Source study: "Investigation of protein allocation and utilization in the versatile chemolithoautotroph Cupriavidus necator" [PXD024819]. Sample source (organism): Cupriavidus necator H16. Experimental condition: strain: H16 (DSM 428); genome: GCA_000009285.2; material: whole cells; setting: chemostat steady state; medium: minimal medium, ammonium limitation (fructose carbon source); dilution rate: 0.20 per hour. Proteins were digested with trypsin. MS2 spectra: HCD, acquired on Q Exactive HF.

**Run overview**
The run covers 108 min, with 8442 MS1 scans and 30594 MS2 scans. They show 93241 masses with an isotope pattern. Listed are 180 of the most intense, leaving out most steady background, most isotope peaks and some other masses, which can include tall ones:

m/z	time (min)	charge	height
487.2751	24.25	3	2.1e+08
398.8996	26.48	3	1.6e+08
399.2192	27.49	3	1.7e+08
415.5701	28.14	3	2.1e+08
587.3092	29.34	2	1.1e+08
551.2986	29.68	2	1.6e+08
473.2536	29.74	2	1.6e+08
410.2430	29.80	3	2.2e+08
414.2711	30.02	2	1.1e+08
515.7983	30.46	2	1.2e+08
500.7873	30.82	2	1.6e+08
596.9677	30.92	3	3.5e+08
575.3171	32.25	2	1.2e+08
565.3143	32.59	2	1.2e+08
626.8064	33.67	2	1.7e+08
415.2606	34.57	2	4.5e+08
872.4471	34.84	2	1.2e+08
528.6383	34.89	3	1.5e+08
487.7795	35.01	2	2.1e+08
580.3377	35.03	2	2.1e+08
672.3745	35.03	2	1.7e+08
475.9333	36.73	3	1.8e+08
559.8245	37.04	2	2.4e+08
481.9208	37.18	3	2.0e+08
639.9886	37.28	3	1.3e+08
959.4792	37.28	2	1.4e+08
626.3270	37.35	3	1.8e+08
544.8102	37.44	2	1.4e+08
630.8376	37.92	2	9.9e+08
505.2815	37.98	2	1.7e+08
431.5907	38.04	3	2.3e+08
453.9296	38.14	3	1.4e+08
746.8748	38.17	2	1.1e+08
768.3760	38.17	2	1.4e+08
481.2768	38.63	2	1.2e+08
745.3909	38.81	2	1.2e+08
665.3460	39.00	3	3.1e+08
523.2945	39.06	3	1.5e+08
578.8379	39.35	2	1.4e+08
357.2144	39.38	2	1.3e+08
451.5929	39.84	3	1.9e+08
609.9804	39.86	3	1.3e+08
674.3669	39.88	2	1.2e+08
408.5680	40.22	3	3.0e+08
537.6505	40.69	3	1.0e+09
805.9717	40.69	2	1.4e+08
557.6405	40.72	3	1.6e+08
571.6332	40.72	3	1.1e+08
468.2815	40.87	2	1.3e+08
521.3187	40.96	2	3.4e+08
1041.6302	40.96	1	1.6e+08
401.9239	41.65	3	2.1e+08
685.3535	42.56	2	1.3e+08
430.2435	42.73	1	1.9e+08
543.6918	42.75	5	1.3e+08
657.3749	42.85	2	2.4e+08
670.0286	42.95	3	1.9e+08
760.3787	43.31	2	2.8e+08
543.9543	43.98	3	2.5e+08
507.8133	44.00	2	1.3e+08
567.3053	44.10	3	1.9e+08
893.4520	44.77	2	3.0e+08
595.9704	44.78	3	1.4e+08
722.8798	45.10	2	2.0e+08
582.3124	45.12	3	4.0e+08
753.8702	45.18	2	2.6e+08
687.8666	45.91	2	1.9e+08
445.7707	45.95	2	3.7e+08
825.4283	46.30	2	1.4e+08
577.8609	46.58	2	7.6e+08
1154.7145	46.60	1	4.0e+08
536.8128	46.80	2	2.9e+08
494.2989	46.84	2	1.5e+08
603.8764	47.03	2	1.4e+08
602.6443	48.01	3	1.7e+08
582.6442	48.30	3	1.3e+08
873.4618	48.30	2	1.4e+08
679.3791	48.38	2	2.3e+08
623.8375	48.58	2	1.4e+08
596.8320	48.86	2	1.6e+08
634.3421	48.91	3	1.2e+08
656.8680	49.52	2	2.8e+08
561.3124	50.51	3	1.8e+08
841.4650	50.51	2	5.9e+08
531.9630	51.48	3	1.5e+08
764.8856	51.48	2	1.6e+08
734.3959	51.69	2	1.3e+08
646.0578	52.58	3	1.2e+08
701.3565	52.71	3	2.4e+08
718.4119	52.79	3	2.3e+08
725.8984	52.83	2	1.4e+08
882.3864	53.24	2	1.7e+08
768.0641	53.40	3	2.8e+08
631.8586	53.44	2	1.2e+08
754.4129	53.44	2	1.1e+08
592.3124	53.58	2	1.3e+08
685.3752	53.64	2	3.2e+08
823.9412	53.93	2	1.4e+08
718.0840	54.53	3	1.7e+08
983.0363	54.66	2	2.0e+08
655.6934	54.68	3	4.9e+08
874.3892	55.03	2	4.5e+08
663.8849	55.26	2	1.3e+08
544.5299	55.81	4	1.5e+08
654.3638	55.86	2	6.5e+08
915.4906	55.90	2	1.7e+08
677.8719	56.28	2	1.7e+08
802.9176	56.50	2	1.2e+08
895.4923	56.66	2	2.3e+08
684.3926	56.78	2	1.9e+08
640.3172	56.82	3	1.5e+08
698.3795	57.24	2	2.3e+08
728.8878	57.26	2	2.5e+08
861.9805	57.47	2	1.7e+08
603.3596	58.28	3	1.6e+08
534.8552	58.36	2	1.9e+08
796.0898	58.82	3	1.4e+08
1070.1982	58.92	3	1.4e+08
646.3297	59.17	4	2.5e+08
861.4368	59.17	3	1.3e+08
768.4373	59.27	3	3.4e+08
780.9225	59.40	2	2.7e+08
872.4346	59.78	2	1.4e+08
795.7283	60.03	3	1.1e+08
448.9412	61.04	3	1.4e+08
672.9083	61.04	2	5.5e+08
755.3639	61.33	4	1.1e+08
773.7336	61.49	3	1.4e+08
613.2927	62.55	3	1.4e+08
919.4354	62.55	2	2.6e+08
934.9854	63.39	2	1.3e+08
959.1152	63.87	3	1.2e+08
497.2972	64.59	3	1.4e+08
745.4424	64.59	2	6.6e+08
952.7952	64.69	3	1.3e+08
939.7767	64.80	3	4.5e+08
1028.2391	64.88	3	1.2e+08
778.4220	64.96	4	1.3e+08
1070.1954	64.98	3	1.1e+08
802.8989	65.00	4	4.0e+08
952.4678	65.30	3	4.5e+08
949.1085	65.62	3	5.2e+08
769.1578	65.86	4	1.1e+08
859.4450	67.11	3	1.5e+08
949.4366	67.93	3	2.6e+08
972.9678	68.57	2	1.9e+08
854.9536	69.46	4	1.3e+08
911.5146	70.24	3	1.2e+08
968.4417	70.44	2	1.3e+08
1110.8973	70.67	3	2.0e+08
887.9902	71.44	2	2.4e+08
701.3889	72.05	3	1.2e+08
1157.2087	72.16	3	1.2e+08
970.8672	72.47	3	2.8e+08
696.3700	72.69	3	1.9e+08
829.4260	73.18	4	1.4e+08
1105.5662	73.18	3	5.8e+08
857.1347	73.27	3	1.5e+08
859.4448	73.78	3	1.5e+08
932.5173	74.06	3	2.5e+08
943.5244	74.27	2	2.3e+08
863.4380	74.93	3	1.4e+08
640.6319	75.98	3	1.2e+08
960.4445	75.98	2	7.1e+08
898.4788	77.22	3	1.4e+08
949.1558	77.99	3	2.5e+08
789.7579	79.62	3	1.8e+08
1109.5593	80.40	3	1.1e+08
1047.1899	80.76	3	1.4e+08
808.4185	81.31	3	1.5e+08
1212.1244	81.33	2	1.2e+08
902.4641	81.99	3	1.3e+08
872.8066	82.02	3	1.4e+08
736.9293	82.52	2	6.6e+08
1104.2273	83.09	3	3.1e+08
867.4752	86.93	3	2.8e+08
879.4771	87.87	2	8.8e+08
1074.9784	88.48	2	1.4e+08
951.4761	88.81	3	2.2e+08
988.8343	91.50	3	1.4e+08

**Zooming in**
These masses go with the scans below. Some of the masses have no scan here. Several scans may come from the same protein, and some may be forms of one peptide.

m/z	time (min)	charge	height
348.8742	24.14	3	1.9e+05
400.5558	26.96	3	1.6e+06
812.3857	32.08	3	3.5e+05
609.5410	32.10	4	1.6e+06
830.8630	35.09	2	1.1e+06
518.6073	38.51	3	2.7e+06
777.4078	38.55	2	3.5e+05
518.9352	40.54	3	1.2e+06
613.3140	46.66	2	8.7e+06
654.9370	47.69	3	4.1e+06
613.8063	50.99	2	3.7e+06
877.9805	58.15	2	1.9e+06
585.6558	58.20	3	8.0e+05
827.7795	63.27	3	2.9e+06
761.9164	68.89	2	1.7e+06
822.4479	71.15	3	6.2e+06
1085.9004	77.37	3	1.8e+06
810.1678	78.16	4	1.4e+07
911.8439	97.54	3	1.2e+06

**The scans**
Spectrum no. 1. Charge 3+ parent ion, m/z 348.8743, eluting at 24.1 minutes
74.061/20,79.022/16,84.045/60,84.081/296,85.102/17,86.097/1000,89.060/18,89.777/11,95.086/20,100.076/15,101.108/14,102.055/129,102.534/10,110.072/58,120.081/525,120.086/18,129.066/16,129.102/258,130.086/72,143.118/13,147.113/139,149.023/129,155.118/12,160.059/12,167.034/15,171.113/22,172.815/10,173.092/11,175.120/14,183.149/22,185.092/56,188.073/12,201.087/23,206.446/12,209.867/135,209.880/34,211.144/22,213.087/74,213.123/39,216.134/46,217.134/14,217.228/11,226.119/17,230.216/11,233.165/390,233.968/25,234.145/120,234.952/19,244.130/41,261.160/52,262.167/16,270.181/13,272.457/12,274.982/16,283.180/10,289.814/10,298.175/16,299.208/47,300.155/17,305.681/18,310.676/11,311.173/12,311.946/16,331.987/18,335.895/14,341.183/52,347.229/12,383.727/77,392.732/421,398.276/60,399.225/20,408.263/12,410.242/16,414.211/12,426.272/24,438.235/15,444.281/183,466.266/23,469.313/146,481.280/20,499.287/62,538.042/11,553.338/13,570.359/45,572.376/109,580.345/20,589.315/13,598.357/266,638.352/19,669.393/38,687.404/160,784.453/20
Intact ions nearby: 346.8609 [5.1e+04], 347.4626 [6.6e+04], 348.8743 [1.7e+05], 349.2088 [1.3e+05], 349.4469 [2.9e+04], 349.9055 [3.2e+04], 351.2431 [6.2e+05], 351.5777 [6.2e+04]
Fragment ions: 74.06 (y1^2), 84.08 (imm(K-17)), 86.10 (imm(L/I)), 101.11 (imm(K)), 120.08 (imm(F)), 129.10 (y1-18), 130.09 (y1-17), 147.11 (y1), 183.15 (internal PI-28), 185.09 (internal PD-28), 211.14 (internal PI), 213.09 (internal PD), 216.13 (y2-18), 233.17 (a2), 234.15 (y2), 244.13 (internal DK), 261.16 (b2), 298.18 (internal PIS), 341.18 (b6-17^2), 347.23 (y3), 383.73 (y7-18^2), 392.73 (y7^2), 426.27 (y4-18), 438.24 (internal PDKP), 444.28 (y4), 466.27 (y8^2), 572.38 (y5), 638.35 (internal PDKPIS), 669.39 (y6-18), 687.40 (y6), 784.45 (y7)
Ranked matches:
1. IFPDKPISK	99%
From: Large ribosomal subunit protein uL16 (rplP, Q0K626)

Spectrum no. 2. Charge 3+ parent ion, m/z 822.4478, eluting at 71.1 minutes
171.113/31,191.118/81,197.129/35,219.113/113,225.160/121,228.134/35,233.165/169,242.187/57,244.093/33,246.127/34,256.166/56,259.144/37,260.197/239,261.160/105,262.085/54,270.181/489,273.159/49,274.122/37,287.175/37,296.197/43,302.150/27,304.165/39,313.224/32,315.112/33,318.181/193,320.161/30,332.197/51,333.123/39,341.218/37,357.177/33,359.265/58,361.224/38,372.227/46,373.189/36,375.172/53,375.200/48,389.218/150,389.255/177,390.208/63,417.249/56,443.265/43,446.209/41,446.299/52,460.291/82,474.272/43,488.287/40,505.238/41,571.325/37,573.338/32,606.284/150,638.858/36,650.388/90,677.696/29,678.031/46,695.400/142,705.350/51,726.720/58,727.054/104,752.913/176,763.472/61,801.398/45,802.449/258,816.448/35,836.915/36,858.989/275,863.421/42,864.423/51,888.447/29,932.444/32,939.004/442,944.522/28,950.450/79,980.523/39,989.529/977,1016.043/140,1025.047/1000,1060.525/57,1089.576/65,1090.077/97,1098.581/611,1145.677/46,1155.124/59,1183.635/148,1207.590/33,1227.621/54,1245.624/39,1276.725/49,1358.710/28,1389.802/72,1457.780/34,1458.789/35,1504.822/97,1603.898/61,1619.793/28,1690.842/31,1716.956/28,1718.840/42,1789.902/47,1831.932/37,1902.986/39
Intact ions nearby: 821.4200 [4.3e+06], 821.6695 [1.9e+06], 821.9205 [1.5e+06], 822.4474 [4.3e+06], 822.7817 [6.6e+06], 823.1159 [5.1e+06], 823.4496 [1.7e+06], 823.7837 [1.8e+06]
Fragment ions: 171.11 (internal GL), 191.12 (internal FA-28), 219.11 (internal FA), 233.17 (internal LF-28), 242.19 (a3), 246.13 (internal C[Carbamidomethyl]L-28), 260.20 (y2), 261.16 (internal LF), 262.09 (internal TC[Carbamidomethyl]), 270.18 (b3), 274.12 (internal C[Carbamidomethyl]L), 302.15 (internal FAT-18), 315.11 (internal ATC[Carbamidomethyl]-18), 318.18 (internal GLF), 320.16 (internal FAT), 332.20 (internal LFA), 333.12 (internal ATC[Carbamidomethyl]), 359.27 (y3), 373.19 (internal C[Carbamidomethyl]LV), 375.17 (internal TC[Carbamidomethyl]L), 389.22 (internal GLFA), 389.26 (a4), 417.25 (b4), 446.21 (internal ATC[Carbamidomethyl]L), 446.30 (y4), 460.29 (a5), 488.29 (b5), 571.33 (b6-18), 573.34 (y10^2), 638.86 (y11^2), 650.39 (y6), 695.40 (y12^2), 752.91 (y13^2), 763.47 (y7), 802.45 (y14^2), 816.45 (precursor-18^3), 858.99 (y15^2), 939.00 (y16^2), 980.52 (y17-18^2), 989.53 (y17^2), 1016.04 (y18-18^2), 1025.05 (y18^2), 1089.58 (y19-18^2), 1090.08 (y19-17^2), 1098.58 (y19^2), 1145.68 (y10), 1155.12 (y20^2), 1183.64 (y21^2), 1389.80 (y12), 1504.82 (y13), 1603.90 (y14)
Ranked matches:
1. VGLFATC[Carbamidomethyl]LVDLMRPEIGFSVLK	99%
From: (Fe-S)-binding protein (H16_A1390, Q0KBU5)

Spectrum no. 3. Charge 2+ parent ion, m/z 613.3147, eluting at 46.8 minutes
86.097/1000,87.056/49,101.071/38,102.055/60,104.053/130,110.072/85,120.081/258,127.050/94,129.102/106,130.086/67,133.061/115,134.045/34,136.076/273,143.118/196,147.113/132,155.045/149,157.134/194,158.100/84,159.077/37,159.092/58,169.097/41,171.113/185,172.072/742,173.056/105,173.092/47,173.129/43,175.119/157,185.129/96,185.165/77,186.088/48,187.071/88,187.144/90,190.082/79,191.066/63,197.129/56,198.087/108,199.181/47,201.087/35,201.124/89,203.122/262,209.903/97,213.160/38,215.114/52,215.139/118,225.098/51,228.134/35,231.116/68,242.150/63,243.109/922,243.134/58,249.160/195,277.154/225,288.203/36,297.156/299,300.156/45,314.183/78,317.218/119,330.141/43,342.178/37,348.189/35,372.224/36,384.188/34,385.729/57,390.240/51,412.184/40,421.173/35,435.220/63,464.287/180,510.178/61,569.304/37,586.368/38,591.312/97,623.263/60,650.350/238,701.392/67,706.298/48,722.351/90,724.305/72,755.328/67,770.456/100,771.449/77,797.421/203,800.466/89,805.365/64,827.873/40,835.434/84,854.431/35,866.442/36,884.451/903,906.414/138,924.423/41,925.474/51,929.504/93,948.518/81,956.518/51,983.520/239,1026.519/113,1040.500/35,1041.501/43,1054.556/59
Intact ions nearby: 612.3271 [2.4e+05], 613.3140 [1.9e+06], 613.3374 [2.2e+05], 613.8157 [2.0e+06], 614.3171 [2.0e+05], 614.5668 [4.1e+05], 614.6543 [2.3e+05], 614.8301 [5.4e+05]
Fragment ions: 86.10 (imm(L/I)), 87.06 (imm(N)), 102.06 (imm(E)), 120.08 (imm(F)), 129.10 (y1-18), 130.09 (y1-17), 143.12 (internal AV-28), 147.11 (y1), 155.05 (b2-17), 159.08 (internal GE-28), 171.11 (internal AV), 172.07 (b2), 186.09 (internal NA), 187.07 (internal GE), 215.11 (a3), 225.10 (b3-18), 243.11 (b3), 314.18 (a4), 317.22 (y3), 342.18 (b4), 412.18 (b5-17), 421.17 (internal SFGE), 464.29 (y4), 650.35 (y6), 797.42 (y7), 866.44 (y8-18), 884.45 (y8), 983.52 (y9), 1054.56 (y10)
Ranked matches:
1. GNAVSFGEFGLK	99%
From: Large ribosomal subunit protein uL16 (rplP, Q0K626)
Likely also present: IYILMGVSGSGK [z=2] - 277.15 (b2), 348.19 (y4), 390.24 (b3), 435.22 (y5), 591.31 (y7), 722.35 (y8), 835.43 (y9), 948.52 (y10)

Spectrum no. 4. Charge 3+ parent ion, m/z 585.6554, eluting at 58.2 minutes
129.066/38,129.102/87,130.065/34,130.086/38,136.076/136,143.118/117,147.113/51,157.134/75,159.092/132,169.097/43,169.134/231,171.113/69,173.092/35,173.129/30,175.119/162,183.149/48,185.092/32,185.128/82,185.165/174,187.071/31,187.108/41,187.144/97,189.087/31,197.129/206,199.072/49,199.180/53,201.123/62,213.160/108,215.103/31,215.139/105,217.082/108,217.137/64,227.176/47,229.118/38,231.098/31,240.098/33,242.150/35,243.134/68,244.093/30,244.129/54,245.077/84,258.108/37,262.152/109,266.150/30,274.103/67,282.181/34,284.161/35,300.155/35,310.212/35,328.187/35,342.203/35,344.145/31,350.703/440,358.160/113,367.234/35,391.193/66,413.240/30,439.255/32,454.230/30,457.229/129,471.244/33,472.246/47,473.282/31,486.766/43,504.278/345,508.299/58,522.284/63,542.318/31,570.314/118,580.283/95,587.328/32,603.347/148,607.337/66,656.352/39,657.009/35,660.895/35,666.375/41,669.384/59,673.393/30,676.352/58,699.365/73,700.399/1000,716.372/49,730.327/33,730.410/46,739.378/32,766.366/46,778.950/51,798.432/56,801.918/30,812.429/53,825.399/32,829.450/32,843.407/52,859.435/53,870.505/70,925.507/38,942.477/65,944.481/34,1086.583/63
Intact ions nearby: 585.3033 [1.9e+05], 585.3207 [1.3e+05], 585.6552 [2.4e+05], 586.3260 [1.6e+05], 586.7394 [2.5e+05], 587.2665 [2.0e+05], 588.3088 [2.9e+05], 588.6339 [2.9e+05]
Fragment ions: 143.12 (internal GL-28), 169.10 (internal VS-18), 169.13 (internal PV-28), 171.11 (internal GL), 175.12 (y1), 185.17 (a2), 187.07 (internal EG), 187.11 (internal VS), 189.09 (internal SE-28), 197.13 (internal PV), 199.07 (internal SE-18), 213.16 (b2), 215.10 (internal VD), 215.14 (internal EL-28), 217.08 (internal SE), 243.13 (internal EL), 244.13 (y4-17^2), 245.08 (internal DE), 262.15 (y2), 274.10 (internal SEG), 300.16 (internal EGL), 310.21 (internal LPV), 328.19 (b3), 342.20 (internal ELV), 344.15 (internal VDE), 350.70 (y6^2), 358.16 (internal DEL), 367.23 (internal GLPV), 391.19 (y3), 439.26 (internal PVLE), 457.23 (b4), 504.28 (y4), 542.32 (a5), 570.31 (b5), 603.35 (y5), 669.38 (b6), 700.40 (y6), 812.43 (y15-18^2), 870.51 (y8), 942.48 (b9), 1086.58 (y10)
Ranked matches:
1. LVDELVSEGLPVLESR	99%
From: ATPase involved in chromosome partitioning (H16_B2032, Q0JZL0)

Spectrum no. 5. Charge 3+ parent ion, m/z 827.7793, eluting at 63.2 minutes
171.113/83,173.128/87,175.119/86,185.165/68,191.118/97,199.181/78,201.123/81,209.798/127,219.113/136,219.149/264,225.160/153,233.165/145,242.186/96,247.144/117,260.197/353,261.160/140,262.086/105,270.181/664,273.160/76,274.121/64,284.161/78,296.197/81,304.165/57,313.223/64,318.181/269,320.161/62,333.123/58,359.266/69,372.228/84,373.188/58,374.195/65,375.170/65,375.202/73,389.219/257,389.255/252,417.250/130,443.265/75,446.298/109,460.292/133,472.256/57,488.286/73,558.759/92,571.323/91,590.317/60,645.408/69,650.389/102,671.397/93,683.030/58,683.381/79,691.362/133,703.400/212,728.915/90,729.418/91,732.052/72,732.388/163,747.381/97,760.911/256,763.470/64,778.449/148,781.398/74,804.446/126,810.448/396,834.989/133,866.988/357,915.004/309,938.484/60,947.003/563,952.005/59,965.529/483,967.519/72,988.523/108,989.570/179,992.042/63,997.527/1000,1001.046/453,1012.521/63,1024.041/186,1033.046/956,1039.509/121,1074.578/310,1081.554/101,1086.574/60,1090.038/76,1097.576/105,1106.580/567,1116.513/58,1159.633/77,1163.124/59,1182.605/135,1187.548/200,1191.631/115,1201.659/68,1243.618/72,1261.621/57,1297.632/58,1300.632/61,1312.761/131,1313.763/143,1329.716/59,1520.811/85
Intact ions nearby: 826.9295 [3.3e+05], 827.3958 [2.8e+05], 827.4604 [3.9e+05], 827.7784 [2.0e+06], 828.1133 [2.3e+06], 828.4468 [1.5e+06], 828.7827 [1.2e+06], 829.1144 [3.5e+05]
Compared with scan 2, the neutral mass is about 15.99 Da heavier. The peaks in common include scan 2's b3, b4, b5, y2, y3, y4, y6 and y7. Shifted by that mass, divided by the ion's charge: scan 2's y12^2 to 703.40, y13 to 1520.81, y13^2 to 760.91, y14^2 to 810.45, y15^2 to 866.99.
Fragment ions: 171.11 (internal GL), 191.12 (internal FA-28), 219.11 (internal FA), 233.17 (internal LF-28), 242.19 (a3), 260.20 (y2), 261.16 (internal LF), 262.09 (internal TC[Carbamidomethyl]), 270.18 (b3), 274.12 (internal C[Carbamidomethyl]L), 318.18 (internal GLF), 320.16 (internal FAT), 333.12 (internal ATC[Carbamidomethyl]), 359.27 (y3), 373.19 (internal C[Carbamidomethyl]LV), 375.17 (internal TC[Carbamidomethyl]L), 389.22 (internal GLFA), 389.26 (a4), 417.25 (b4), 446.30 (y4), 460.29 (a5), 488.29 (b5), 571.32 (b6-18), 650.39 (y6), 671.40 (y12-64^2), 703.40 (y12^2), 728.92 (y13-64^2), 729.42 (y13-64^2 13C), 760.91 (y13^2), 763.47 (y7), 778.45 (y14-64^2), 810.45 (y14^2), 834.99 (y15-64^2), 866.99 (y15^2), 915.00 (y16-64^2), 938.48 (y16-17^2), 947.00 (y16^2), 965.53 (y17-64^2), 988.52 (y17-18^2), 989.57 (y9), 997.53 (y17^2), 1001.05 (y18-64^2), 1024.04 (y18-18^2), 1033.05 (y18^2), 1074.58 (y19-64^2), 1097.58 (y19-18^2), 1106.58 (y19^2), 1159.63 (y21-64^2), 1163.12 (y20^2), 1191.63 (y21^2), 1520.81 (y13)
Ranked matches:
1. VGLFATC[Carbamidomethyl]LVDLM[Oxidation]RPEIGFSVLK	99%
From: (Fe-S)-binding protein (H16_A1390, Q0KBU5)

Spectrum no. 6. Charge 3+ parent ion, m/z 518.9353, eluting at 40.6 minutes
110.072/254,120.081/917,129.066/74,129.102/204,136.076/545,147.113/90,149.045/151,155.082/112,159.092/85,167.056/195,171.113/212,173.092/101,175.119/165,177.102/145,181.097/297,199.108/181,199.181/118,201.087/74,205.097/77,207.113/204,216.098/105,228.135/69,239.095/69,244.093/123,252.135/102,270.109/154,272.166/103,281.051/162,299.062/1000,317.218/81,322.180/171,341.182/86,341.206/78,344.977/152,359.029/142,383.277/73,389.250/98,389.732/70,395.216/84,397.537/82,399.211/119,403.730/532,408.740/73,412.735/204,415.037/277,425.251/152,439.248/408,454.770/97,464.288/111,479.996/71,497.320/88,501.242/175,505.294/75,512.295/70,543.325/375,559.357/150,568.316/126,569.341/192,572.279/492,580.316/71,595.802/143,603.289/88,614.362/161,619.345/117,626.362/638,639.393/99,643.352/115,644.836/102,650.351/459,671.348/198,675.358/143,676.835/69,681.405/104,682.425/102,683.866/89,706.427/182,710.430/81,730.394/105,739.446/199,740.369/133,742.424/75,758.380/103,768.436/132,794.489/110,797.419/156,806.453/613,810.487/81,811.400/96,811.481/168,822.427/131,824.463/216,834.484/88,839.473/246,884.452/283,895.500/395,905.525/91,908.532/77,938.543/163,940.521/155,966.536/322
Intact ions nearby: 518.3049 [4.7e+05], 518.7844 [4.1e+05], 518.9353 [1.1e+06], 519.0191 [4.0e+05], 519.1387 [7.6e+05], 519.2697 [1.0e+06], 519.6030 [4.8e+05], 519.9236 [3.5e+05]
Compared with scan 3, the neutral mass is about 329.17 Da heavier. Recurring here: that scan's y1, y3, y4, y6, y7 and y8. Shifted by that mass: that scan's b2 to 501.24 (b5 here), b3 to 572.28 (b6 here), b4 to 671.35 (b7 here).
Fragment ions: 120.08 (imm(F)), 129.10 (y1-18), 147.11 (y1), 155.08 (b2-18), 173.09 (b2), 317.22 (y3), 399.21 (y7^2), 464.29 (y4), 501.24 (b5), 572.28 (b6), 643.35 (a7), 650.35 (y6), 671.35 (b7), 740.37 (b8-18), 758.38 (b8), 797.42 (y7), 884.45 (y8)
Ranked matches:
1. ATRGN[Deamidated]AVSFGEFGLK	98%
From: Large ribosomal subunit protein uL16 (rplP, Q0K626)

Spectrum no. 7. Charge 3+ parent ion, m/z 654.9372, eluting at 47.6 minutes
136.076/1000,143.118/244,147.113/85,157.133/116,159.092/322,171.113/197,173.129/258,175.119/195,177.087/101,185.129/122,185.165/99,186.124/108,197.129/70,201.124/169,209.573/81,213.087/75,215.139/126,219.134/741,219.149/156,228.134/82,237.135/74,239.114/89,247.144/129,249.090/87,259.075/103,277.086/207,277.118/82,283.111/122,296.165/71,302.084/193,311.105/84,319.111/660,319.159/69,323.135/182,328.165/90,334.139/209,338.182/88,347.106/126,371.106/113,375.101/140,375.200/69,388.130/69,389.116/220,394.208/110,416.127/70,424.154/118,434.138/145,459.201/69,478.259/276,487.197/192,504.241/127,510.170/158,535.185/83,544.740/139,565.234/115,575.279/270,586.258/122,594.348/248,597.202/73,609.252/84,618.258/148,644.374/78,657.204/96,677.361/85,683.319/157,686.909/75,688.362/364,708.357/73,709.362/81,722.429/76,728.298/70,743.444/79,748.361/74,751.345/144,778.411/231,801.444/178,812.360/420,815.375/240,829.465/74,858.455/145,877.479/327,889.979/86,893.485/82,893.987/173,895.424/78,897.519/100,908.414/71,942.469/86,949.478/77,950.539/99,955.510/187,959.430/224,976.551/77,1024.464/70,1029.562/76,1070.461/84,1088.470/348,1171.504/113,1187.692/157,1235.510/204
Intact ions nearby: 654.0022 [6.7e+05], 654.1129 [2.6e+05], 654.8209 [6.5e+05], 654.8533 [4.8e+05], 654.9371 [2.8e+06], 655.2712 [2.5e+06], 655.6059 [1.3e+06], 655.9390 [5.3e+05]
Fragment ions: none
Ranked matches: unassigned

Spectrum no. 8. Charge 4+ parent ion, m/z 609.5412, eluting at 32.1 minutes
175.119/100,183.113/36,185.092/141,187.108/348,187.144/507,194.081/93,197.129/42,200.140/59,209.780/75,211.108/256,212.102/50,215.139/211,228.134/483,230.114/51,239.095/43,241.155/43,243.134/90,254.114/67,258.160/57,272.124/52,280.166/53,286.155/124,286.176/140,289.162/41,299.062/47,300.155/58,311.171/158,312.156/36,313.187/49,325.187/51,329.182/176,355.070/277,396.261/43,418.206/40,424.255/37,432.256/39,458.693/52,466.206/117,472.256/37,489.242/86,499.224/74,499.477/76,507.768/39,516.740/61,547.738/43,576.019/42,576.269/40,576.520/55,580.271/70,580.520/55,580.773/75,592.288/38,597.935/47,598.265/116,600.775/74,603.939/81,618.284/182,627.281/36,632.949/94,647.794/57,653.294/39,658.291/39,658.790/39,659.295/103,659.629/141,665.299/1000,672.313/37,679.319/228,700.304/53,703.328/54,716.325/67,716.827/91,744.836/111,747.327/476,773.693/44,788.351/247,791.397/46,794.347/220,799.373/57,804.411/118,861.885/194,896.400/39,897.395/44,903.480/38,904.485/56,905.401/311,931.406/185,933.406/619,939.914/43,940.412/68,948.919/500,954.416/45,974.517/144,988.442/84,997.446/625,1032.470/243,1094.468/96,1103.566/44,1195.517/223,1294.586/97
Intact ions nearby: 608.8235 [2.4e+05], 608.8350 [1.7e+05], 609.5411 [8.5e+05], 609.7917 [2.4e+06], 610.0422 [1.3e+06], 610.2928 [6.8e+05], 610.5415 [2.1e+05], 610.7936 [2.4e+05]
Fragment ions: 175.12 (y1), 185.09 (internal PS), 187.14 (internal TL-28), 197.13 (internal TL-18), 200.14 (a2), 211.11 (b2-17), 212.10 (internal QT-18), 215.14 (internal TL), 228.13 (b2), 230.11 (internal QT), 254.11 (internal PSS-18), 272.12 (internal PSS), 311.17 (b3-18), 312.16 (b3-17), 329.18 (b3), 424.26 (b4-18), 432.26 (y4), 466.21 (y8^2), 547.74 (y9^2), 592.29 (y5), 598.27 (y10^2), 603.94 (y16^3), 632.95 (y17^3), 647.79 (y11^2), 665.30 (y18^3), 679.32 (y6), 716.33 (y12^2), 716.83 (y12^2 13C), 744.84 (y13^2), 788.35 (y14^2), 794.35 (y7), 861.89 (y15^2), 896.40 (y16-18^2), 905.40 (y16^2), 931.41 (y8), 939.91 (y17-18^2), 940.41 (y17-17^2), 948.92 (y17^2), 988.44 (y18-18^2), 997.45 (y18^2), 1094.47 (y9), 1195.52 (y10), 1294.59 (y11)
Ranked matches:
1. VQTLPSSFSGHVTYHDSC[Carbamidomethyl]SGLR	99%
From: (Fe-S)-binding protein (H16_A1390, Q0KBU5)
Likely also present: IEGITAEAEVGK [z=2] - 243.13 (b2), 300.16 (b3), 804.41 (y8), 974.52 (y10), 1103.57 (y11)

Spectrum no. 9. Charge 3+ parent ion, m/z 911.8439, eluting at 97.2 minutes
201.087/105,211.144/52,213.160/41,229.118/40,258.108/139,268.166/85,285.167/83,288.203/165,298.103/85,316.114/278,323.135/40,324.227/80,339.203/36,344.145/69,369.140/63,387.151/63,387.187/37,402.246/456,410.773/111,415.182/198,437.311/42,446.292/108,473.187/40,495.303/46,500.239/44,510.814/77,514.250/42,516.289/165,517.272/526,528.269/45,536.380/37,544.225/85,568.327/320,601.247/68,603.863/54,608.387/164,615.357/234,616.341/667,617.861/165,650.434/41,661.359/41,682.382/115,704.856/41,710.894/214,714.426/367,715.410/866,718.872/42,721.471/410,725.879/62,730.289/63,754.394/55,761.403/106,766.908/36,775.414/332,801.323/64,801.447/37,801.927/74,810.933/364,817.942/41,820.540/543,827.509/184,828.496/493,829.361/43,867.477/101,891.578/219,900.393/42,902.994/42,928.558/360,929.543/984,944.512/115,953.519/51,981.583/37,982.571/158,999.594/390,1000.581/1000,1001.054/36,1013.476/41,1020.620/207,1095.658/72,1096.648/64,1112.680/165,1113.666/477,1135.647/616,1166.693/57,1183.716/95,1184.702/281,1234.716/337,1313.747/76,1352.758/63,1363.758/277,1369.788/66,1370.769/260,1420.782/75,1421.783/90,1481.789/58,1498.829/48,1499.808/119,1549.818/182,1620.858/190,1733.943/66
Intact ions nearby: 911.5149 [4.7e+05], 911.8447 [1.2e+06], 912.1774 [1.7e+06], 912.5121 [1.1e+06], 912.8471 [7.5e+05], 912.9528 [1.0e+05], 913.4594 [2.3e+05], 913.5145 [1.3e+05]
Fragment ions: none
Ranked matches: no reliable match

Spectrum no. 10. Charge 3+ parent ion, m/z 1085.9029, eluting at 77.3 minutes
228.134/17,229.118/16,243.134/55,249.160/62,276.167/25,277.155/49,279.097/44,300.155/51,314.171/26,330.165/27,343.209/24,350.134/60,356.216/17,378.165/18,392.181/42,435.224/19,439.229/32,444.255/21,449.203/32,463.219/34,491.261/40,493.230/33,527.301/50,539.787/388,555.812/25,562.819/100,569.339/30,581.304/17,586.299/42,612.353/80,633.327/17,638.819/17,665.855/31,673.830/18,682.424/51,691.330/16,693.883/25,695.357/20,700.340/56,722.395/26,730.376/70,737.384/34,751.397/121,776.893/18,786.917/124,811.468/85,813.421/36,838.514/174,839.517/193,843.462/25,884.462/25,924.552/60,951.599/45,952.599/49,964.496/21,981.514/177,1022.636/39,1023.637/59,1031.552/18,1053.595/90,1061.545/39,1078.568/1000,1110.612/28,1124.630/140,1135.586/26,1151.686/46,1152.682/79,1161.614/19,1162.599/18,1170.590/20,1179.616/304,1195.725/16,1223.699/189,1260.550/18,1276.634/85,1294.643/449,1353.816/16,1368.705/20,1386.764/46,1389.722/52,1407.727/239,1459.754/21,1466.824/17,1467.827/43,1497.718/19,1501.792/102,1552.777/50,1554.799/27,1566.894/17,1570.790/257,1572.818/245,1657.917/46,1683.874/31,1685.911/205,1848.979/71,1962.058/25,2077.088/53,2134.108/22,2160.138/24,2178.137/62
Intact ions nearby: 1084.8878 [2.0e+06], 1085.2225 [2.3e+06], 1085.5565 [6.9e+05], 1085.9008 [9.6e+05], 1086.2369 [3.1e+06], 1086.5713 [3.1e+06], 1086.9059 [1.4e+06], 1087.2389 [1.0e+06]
Fragment ions: 228.13 (internal LN), 229.12 (internal ID), 243.13 (internal LE), 249.16 (internal IY-28), 276.17 (y2), 277.16 (internal IY), 279.10 (internal YD), 300.16 (internal DAL), 314.17 (internal LEA), 330.17 (internal IDT), 350.13 (internal YDA), 356.22 (internal LLE), 378.17 (internal VYD), 392.18 (internal YID), 439.23 (y3), 449.20 (internal AVYD), 463.22 (internal EAVY), 491.26 (y8^2), 493.23 (internal YIDT), 527.30 (b9^2), 539.79 (y9^2), 562.82 (b10^2), 569.34 (b5), 581.30 (y10-18^2), 586.30 (y4), 612.35 (b11^2), 638.82 (y11-18^2), 682.42 (b6), 693.88 (b12^2), 695.36 (y12-18^2), 700.34 (y5), 751.40 (b13^2), 776.89 (y13-18^2), 786.92 (b14^2), 811.47 (b7), 813.42 (y6), 843.46 (b15^2), 884.46 (y7), 924.55 (b8), 964.50 (y8-17), 981.51 (y8), 1053.60 (b9), 1061.55 (y9-17), 1078.57 (y9), 1124.63 (b10), 1161.61 (y10-18), 1162.60 (y10-17), 1179.62 (y10), 1223.70 (b11), 1276.63 (y11-18), 1294.64 (y11), 1386.76 (b12), 1389.72 (y12-18), 1407.73 (y12), 1501.79 (b13), 1552.78 (y13-18), 1570.79 (y13), 1572.82 (b14), 1657.92 (a15), 1683.87 (y14), 1685.91 (b15), 1848.98 (b16), 1962.06 (b17), 2077.09 (b18), 2160.14 (b19-18), 2178.14 (b19)
Ranked matches:
1. LRDALLELEAVYDAIYIDTPPALNFYTR	99%
From: ATPase involved in chromosome partitioning (H16_B2032, Q0JZL0)

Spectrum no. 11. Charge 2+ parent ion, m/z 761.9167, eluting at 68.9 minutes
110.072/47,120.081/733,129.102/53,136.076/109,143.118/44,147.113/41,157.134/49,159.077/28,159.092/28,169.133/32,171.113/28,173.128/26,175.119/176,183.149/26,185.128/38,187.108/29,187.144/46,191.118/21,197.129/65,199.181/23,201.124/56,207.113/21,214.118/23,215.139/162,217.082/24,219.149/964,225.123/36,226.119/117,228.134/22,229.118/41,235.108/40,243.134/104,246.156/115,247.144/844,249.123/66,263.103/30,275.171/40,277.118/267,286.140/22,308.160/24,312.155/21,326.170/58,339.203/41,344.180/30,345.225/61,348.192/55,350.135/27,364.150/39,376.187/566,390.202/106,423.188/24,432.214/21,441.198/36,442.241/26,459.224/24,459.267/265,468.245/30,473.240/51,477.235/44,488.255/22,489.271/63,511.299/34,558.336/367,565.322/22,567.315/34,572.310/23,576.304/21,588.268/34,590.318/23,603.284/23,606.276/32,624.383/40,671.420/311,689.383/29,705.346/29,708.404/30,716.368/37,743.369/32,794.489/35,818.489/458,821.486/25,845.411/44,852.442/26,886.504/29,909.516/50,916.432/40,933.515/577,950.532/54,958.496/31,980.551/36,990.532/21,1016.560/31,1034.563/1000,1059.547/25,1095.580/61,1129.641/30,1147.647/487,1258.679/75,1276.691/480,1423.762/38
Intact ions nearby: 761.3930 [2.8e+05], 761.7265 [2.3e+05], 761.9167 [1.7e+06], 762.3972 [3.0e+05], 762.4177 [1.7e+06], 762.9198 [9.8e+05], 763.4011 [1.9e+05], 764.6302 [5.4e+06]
Fragment ions: 120.08 (imm(F)), 143.12 (internal VA-28), 171.11 (internal VA), 175.12 (y1), 187.14 (internal LT-28), 197.13 (internal LT-18), 214.12 (internal VN), 215.14 (internal LT), 217.08 (internal TD), 219.15 (a2), 225.12 (internal EL-18), 235.11 (internal DF-28), 243.13 (internal EL), 246.16 (y2), 247.14 (b2), 249.12 (internal FE-28), 263.10 (internal DF), 277.12 (internal FE), 326.17 (internal ELT-18), 344.18 (internal ELT), 345.23 (y3), 348.19 (a3), 364.15 (internal TDF), 376.19 (b3), 390.20 (internal FEL), 442.24 (y4-17), 459.27 (y4), 477.24 (internal LTDF), 489.27 (b4), 558.34 (y5), 565.32 (y10-18^2), 572.31 (b5-18), 590.32 (b5), 671.42 (y6), 705.35 (b6), 818.49 (y7), 933.52 (y8), 1016.56 (y9-18), 1034.56 (y9), 1129.64 (y10-18), 1147.65 (y10), 1258.68 (y11-18), 1276.69 (y11), 1423.76 (y12)
Ranked matches:
1. VFELTDFLVNVAR	99%
From: (Fe-S)-binding protein (H16_A1390, Q0KBU5)

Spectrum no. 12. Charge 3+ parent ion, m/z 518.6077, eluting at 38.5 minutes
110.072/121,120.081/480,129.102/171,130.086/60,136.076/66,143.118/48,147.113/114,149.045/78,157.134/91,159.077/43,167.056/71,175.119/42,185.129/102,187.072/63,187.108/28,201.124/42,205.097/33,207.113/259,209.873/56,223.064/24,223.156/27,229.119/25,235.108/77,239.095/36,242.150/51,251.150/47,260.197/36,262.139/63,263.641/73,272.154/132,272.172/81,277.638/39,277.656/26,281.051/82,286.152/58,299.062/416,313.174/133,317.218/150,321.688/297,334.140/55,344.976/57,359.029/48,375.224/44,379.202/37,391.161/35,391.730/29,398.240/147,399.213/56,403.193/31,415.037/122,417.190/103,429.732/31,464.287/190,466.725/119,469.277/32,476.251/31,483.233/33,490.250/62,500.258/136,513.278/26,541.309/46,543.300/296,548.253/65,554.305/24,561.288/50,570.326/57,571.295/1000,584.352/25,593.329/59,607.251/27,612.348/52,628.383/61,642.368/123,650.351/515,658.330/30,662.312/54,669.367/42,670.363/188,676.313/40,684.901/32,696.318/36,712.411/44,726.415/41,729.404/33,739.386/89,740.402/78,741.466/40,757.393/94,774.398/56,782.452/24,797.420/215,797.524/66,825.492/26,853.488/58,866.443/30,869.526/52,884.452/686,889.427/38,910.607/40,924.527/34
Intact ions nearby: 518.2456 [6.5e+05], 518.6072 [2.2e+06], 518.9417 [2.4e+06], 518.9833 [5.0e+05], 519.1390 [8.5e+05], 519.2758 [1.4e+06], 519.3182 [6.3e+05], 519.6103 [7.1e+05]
Relative to scan 6, the neutral mass is about 0.98 Da lighter. The peaks in common include that scan's y1, y3, y4, y6, y7, y7^2 and y8. Shifted by that mass: that scan's b5 to 500.26, b6 to 571.30, b7 to 670.36, b8 to 757.39.
Fragment ions: 120.08 (imm(F)), 129.10 (y1-18), 130.09 (y1-17), 147.11 (y1), 159.08 (internal GE-28), 187.07 (internal GE), 187.11 (internal VS), 205.10 (internal FG), 207.11 (internal SF-28), 235.11 (internal SF), 260.20 (y2), 277.64 (b6-17^2), 286.15 (b6^2), 317.22 (y3), 334.14 (internal FGE), 379.20 (b8^2), 391.16 (internal GEFG), 399.21 (y7^2), 464.29 (y4), 483.23 (b5-17), 500.26 (b5), 543.30 (a6), 571.30 (b6), 593.33 (y5), 642.37 (a7), 650.35 (y6), 670.36 (b7), 729.40 (a8), 739.39 (b8-18), 757.39 (b8), 797.42 (y7), 866.44 (y8-18), 884.45 (y8)
Ranked matches:
1. ATRGNAVSFGEFGLK	99%
From: Large ribosomal subunit protein uL16 (rplP, Q0K626)

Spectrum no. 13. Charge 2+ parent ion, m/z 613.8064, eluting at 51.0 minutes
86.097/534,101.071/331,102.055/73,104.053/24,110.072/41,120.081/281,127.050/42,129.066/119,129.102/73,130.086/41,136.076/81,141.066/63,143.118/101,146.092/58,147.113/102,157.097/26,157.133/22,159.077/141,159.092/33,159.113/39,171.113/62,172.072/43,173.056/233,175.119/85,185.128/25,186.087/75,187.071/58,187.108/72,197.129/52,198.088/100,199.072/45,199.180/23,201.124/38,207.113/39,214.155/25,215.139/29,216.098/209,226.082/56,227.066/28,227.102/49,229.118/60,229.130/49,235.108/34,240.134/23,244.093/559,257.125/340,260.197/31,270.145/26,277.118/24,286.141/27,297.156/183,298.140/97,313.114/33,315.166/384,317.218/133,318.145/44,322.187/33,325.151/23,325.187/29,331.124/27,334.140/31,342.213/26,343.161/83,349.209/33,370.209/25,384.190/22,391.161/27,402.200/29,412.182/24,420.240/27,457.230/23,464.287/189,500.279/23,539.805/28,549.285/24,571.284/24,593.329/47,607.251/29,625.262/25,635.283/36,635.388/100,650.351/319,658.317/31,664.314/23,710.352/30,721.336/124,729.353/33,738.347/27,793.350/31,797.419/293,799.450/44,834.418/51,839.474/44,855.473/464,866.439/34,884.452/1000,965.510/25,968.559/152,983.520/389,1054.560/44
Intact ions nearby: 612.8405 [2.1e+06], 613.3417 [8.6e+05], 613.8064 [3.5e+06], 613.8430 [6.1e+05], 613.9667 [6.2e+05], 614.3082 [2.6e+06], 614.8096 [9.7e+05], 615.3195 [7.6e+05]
Relative to scan 3, this peptide measures about 0.98 Da heavier. Recurring here: that scan's y1, y3, y4, y6, y7, y8, y9 and y10. Shifted by that mass: scan 3's b2 to 173.06, b3 to 244.09, b4 to 343.16.
Fragment ions: 86.10 (imm(L/I)), 102.06 (imm(E)), 120.08 (imm(F)), 129.10 (y1-18), 130.09 (y1-17), 143.12 (internal AV-28), 147.11 (y1), 159.08 (internal N[Deamidated]A-28), 159.11 (internal VS-28), 171.11 (internal AV), 173.06 (b2), 187.07 (internal N[Deamidated]A), 187.11 (internal VS), 207.11 (internal SF-28), 216.10 (a3), 226.08 (b3-18), 227.07 (b3-17), 235.11 (internal SF), 244.09 (b3), 260.20 (y2), 277.12 (internal EF), 286.14 (internal N[Deamidated]AV), 315.17 (a4), 317.22 (y3), 325.15 (b4-18), 334.14 (internal FGE), 343.16 (b4), 391.16 (internal GEFG), 412.18 (b5-18), 464.29 (y4), 593.33 (y5), 650.35 (y6), 797.42 (y7), 866.44 (y8-18), 884.45 (y8), 965.51 (y9-18), 983.52 (y9), 1054.56 (y10)
Ranked matches:
1. GN[Deamidated]AVSFGEFGLK	98%
From: Large ribosomal subunit protein uL16 (rplP, Q0K626)

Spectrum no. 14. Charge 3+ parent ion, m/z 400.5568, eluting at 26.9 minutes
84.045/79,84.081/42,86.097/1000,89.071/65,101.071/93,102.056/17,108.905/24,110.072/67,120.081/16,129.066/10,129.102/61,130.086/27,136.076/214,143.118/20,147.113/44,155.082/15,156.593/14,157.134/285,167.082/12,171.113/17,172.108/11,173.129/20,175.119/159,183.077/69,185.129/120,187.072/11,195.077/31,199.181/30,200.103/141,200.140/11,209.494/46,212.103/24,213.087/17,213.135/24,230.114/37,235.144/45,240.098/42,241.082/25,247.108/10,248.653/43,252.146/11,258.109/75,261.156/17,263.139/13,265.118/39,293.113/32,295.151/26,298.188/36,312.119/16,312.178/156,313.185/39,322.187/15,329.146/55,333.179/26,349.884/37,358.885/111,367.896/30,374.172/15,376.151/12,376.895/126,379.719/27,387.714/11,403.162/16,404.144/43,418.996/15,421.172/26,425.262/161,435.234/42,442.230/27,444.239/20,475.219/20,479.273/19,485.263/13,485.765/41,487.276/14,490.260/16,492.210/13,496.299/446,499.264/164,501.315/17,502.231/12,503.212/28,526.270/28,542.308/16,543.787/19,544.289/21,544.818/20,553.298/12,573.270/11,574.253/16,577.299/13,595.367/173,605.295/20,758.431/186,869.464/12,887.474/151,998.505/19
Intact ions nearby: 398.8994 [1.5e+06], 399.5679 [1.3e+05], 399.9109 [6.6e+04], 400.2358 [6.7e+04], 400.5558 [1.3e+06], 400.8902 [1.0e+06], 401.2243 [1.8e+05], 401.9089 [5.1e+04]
Fragment ions: 84.05 (imm(E-18)), 86.10 (imm(L/I)), 101.07 (imm(Q)), 102.06 (imm(E)), 110.07 (imm(H)), 136.08 (imm(Y)), 143.12 (internal VA-28), 156.59 (y2^2), 157.13 (a2), 171.11 (internal VA), 172.11 (internal AQ-28), 175.12 (y1), 185.13 (b2), 200.10 (internal AQ), 213.14 (y3^2), 230.11 (internal QE-28), 235.14 (internal YV-28), 240.10 (internal QE-18), 248.65 (y4^2), 258.11 (internal QE), 263.14 (internal YV), 265.12 (internal EY-28), 293.11 (internal EY), 295.15 (y2-17), 298.19 (y5^2), 312.18 (y2), 313.19 (b3), 322.19 (internal ALH), 329.15 (internal AQE), 379.72 (y6^2), 403.16 (internal QEY-18), 421.17 (internal QEY), 425.26 (y3), 435.23 (y7-18^2), 442.23 (b4), 444.24 (y7^2), 479.27 (y4-17), 492.21 (internal AQEY), 496.30 (y4), 499.26 (y8-18^2), 543.79 (y9^2), 544.29 (y9^2 13C), 577.30 (a5), 595.37 (y5), 605.30 (b5), 758.43 (y6), 869.46 (y7-18), 887.47 (y7), 998.51 (y8-17)
Ranked matches:
1. LAQEYVALHR	99%
From: ATPase involved in chromosome partitioning (H16_B2032, Q0JZL0)

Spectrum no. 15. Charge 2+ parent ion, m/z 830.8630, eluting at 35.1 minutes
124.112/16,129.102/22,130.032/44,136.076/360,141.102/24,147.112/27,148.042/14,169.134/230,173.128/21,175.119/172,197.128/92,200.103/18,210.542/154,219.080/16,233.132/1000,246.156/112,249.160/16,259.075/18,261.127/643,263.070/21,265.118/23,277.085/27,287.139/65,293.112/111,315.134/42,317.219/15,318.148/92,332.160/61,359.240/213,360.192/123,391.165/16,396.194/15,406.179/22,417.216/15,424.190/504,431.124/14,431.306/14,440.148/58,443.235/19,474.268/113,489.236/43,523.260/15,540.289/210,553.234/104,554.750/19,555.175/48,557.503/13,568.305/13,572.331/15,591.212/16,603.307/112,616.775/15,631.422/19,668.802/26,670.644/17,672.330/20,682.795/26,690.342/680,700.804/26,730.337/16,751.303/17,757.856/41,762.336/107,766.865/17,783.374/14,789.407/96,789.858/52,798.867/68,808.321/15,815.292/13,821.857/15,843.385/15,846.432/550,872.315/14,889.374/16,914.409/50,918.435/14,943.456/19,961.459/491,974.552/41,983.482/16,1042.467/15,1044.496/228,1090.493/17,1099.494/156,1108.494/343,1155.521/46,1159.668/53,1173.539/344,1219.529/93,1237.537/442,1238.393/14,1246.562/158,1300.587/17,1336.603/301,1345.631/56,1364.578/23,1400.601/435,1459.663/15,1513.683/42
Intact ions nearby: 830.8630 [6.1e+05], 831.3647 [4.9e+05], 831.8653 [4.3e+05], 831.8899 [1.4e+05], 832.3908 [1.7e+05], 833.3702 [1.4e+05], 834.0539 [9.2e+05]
Fragment ions: 136.08 (imm(Y)), 175.12 (y1), 197.13 (b2-64), 233.13 (a2), 246.16 (y2), 259.08 (internal EM[Oxidation]-18), 261.13 (b2), 263.07 (internal M[Oxidation]D), 265.12 (internal YE-28), 277.09 (internal EM[Oxidation]), 293.11 (internal YE), 359.24 (y3), 360.19 (b3-64), 396.19 (a3), 406.18 (b3-18), 424.19 (b3), 440.15 (internal YEM[Oxidation]), 474.27 (y4), 489.24 (b4-64), 553.23 (b4), 554.75 (y10^2), 555.18 (internal YEM[Oxidation]D), 603.31 (y5), 668.80 (y12-64^2), 672.33 (y6-18), 690.34 (y6), 700.80 (y12^2), 789.41 (y7), 798.87 (precursor-64^2), 808.32 (b7-64), 815.29 (b6), 821.86 (precursor-18^2), 846.43 (y8), 872.32 (b7), 943.46 (y9-18), 961.46 (y9), 1044.50 (y10-64), 1090.49 (y10-18), 1108.49 (y10), 1173.54 (y11-64), 1219.53 (y11-18), 1237.54 (y11), 1336.60 (y12-64), 1400.60 (y12), 1513.68 (y13)
Ranked matches:
1. M[Oxidation]LYEM[Oxidation]DGVSEDLAR	99%
From: Large ribosomal subunit protein uL16 (rplP, Q0K626)

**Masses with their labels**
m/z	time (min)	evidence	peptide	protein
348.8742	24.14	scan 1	IFPDKPISK	rplP
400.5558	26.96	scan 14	LAQEYVALHR	ATPase involved in chromosome partitioning (Q0JZL0)
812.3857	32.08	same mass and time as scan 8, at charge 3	VQTLPSSFSGHVTYHDSC[Carbamidomethyl]SGLR	(Fe-S)-binding protein (Q0KBU5)
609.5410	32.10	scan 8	VQTLPSSFSGHVTYHDSC[Carbamidomethyl]SGLR	(Fe-S)-binding protein (Q0KBU5)
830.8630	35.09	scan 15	M[Oxidation]LYEM[Oxidation]DGVSEDLAR	rplP
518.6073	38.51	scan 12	ATRGNAVSFGEFGLK	rplP
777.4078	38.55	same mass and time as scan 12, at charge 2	ATRGNAVSFGEFGLK	rplP
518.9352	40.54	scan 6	ATRGN[Deamidated]AVSFGEFGLK	rplP
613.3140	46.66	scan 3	GNAVSFGEFGLK	rplP
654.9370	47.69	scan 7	unassigned	-
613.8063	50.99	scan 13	GN[Deamidated]AVSFGEFGLK	rplP
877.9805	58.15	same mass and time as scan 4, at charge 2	LVDELVSEGLPVLESR	ATPase involved in chromosome partitioning (Q0JZL0)
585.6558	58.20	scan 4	LVDELVSEGLPVLESR	ATPase involved in chromosome partitioning (Q0JZL0)
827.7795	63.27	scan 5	VGLFATC[Carbamidomethyl]LVDLM[Oxidation]RPEIGFSVLK	(Fe-S)-binding protein (Q0KBU5)
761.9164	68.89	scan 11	VFELTDFLVNVAR	(Fe-S)-binding protein (Q0KBU5)
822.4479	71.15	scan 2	VGLFATC[Carbamidomethyl]LVDLMRPEIGFSVLK	(Fe-S)-binding protein (Q0KBU5)
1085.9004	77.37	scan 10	LRDALLELEAVYDAIYIDTPPALNFYTR	ATPase involved in chromosome partitioning (Q0JZL0)
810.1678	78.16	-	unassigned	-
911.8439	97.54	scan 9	unassigned	-

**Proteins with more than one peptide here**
- Scans 1, 3, 6, 12, 13 and 15: 4 peptides of Large ribosomal subunit protein uL16 (rplP, Q0K626). These scans cover residues 21-35, 68-76 and 102-115 of its 138 residues.
- Scans 2, 5, 8 and 11: 3 peptides of (Fe-S)-binding protein (H16_A1390, Q0KBU5). These scans cover residues 3-24 and 108-142 of its 241 residues.
- Scans 4, 10 and 14: 3 peptides of ATPase involved in chromosome partitioning (H16_B2032, Q0JZL0). These scans cover residues 113-140, 201-216 and 242-251 of its 255 residues.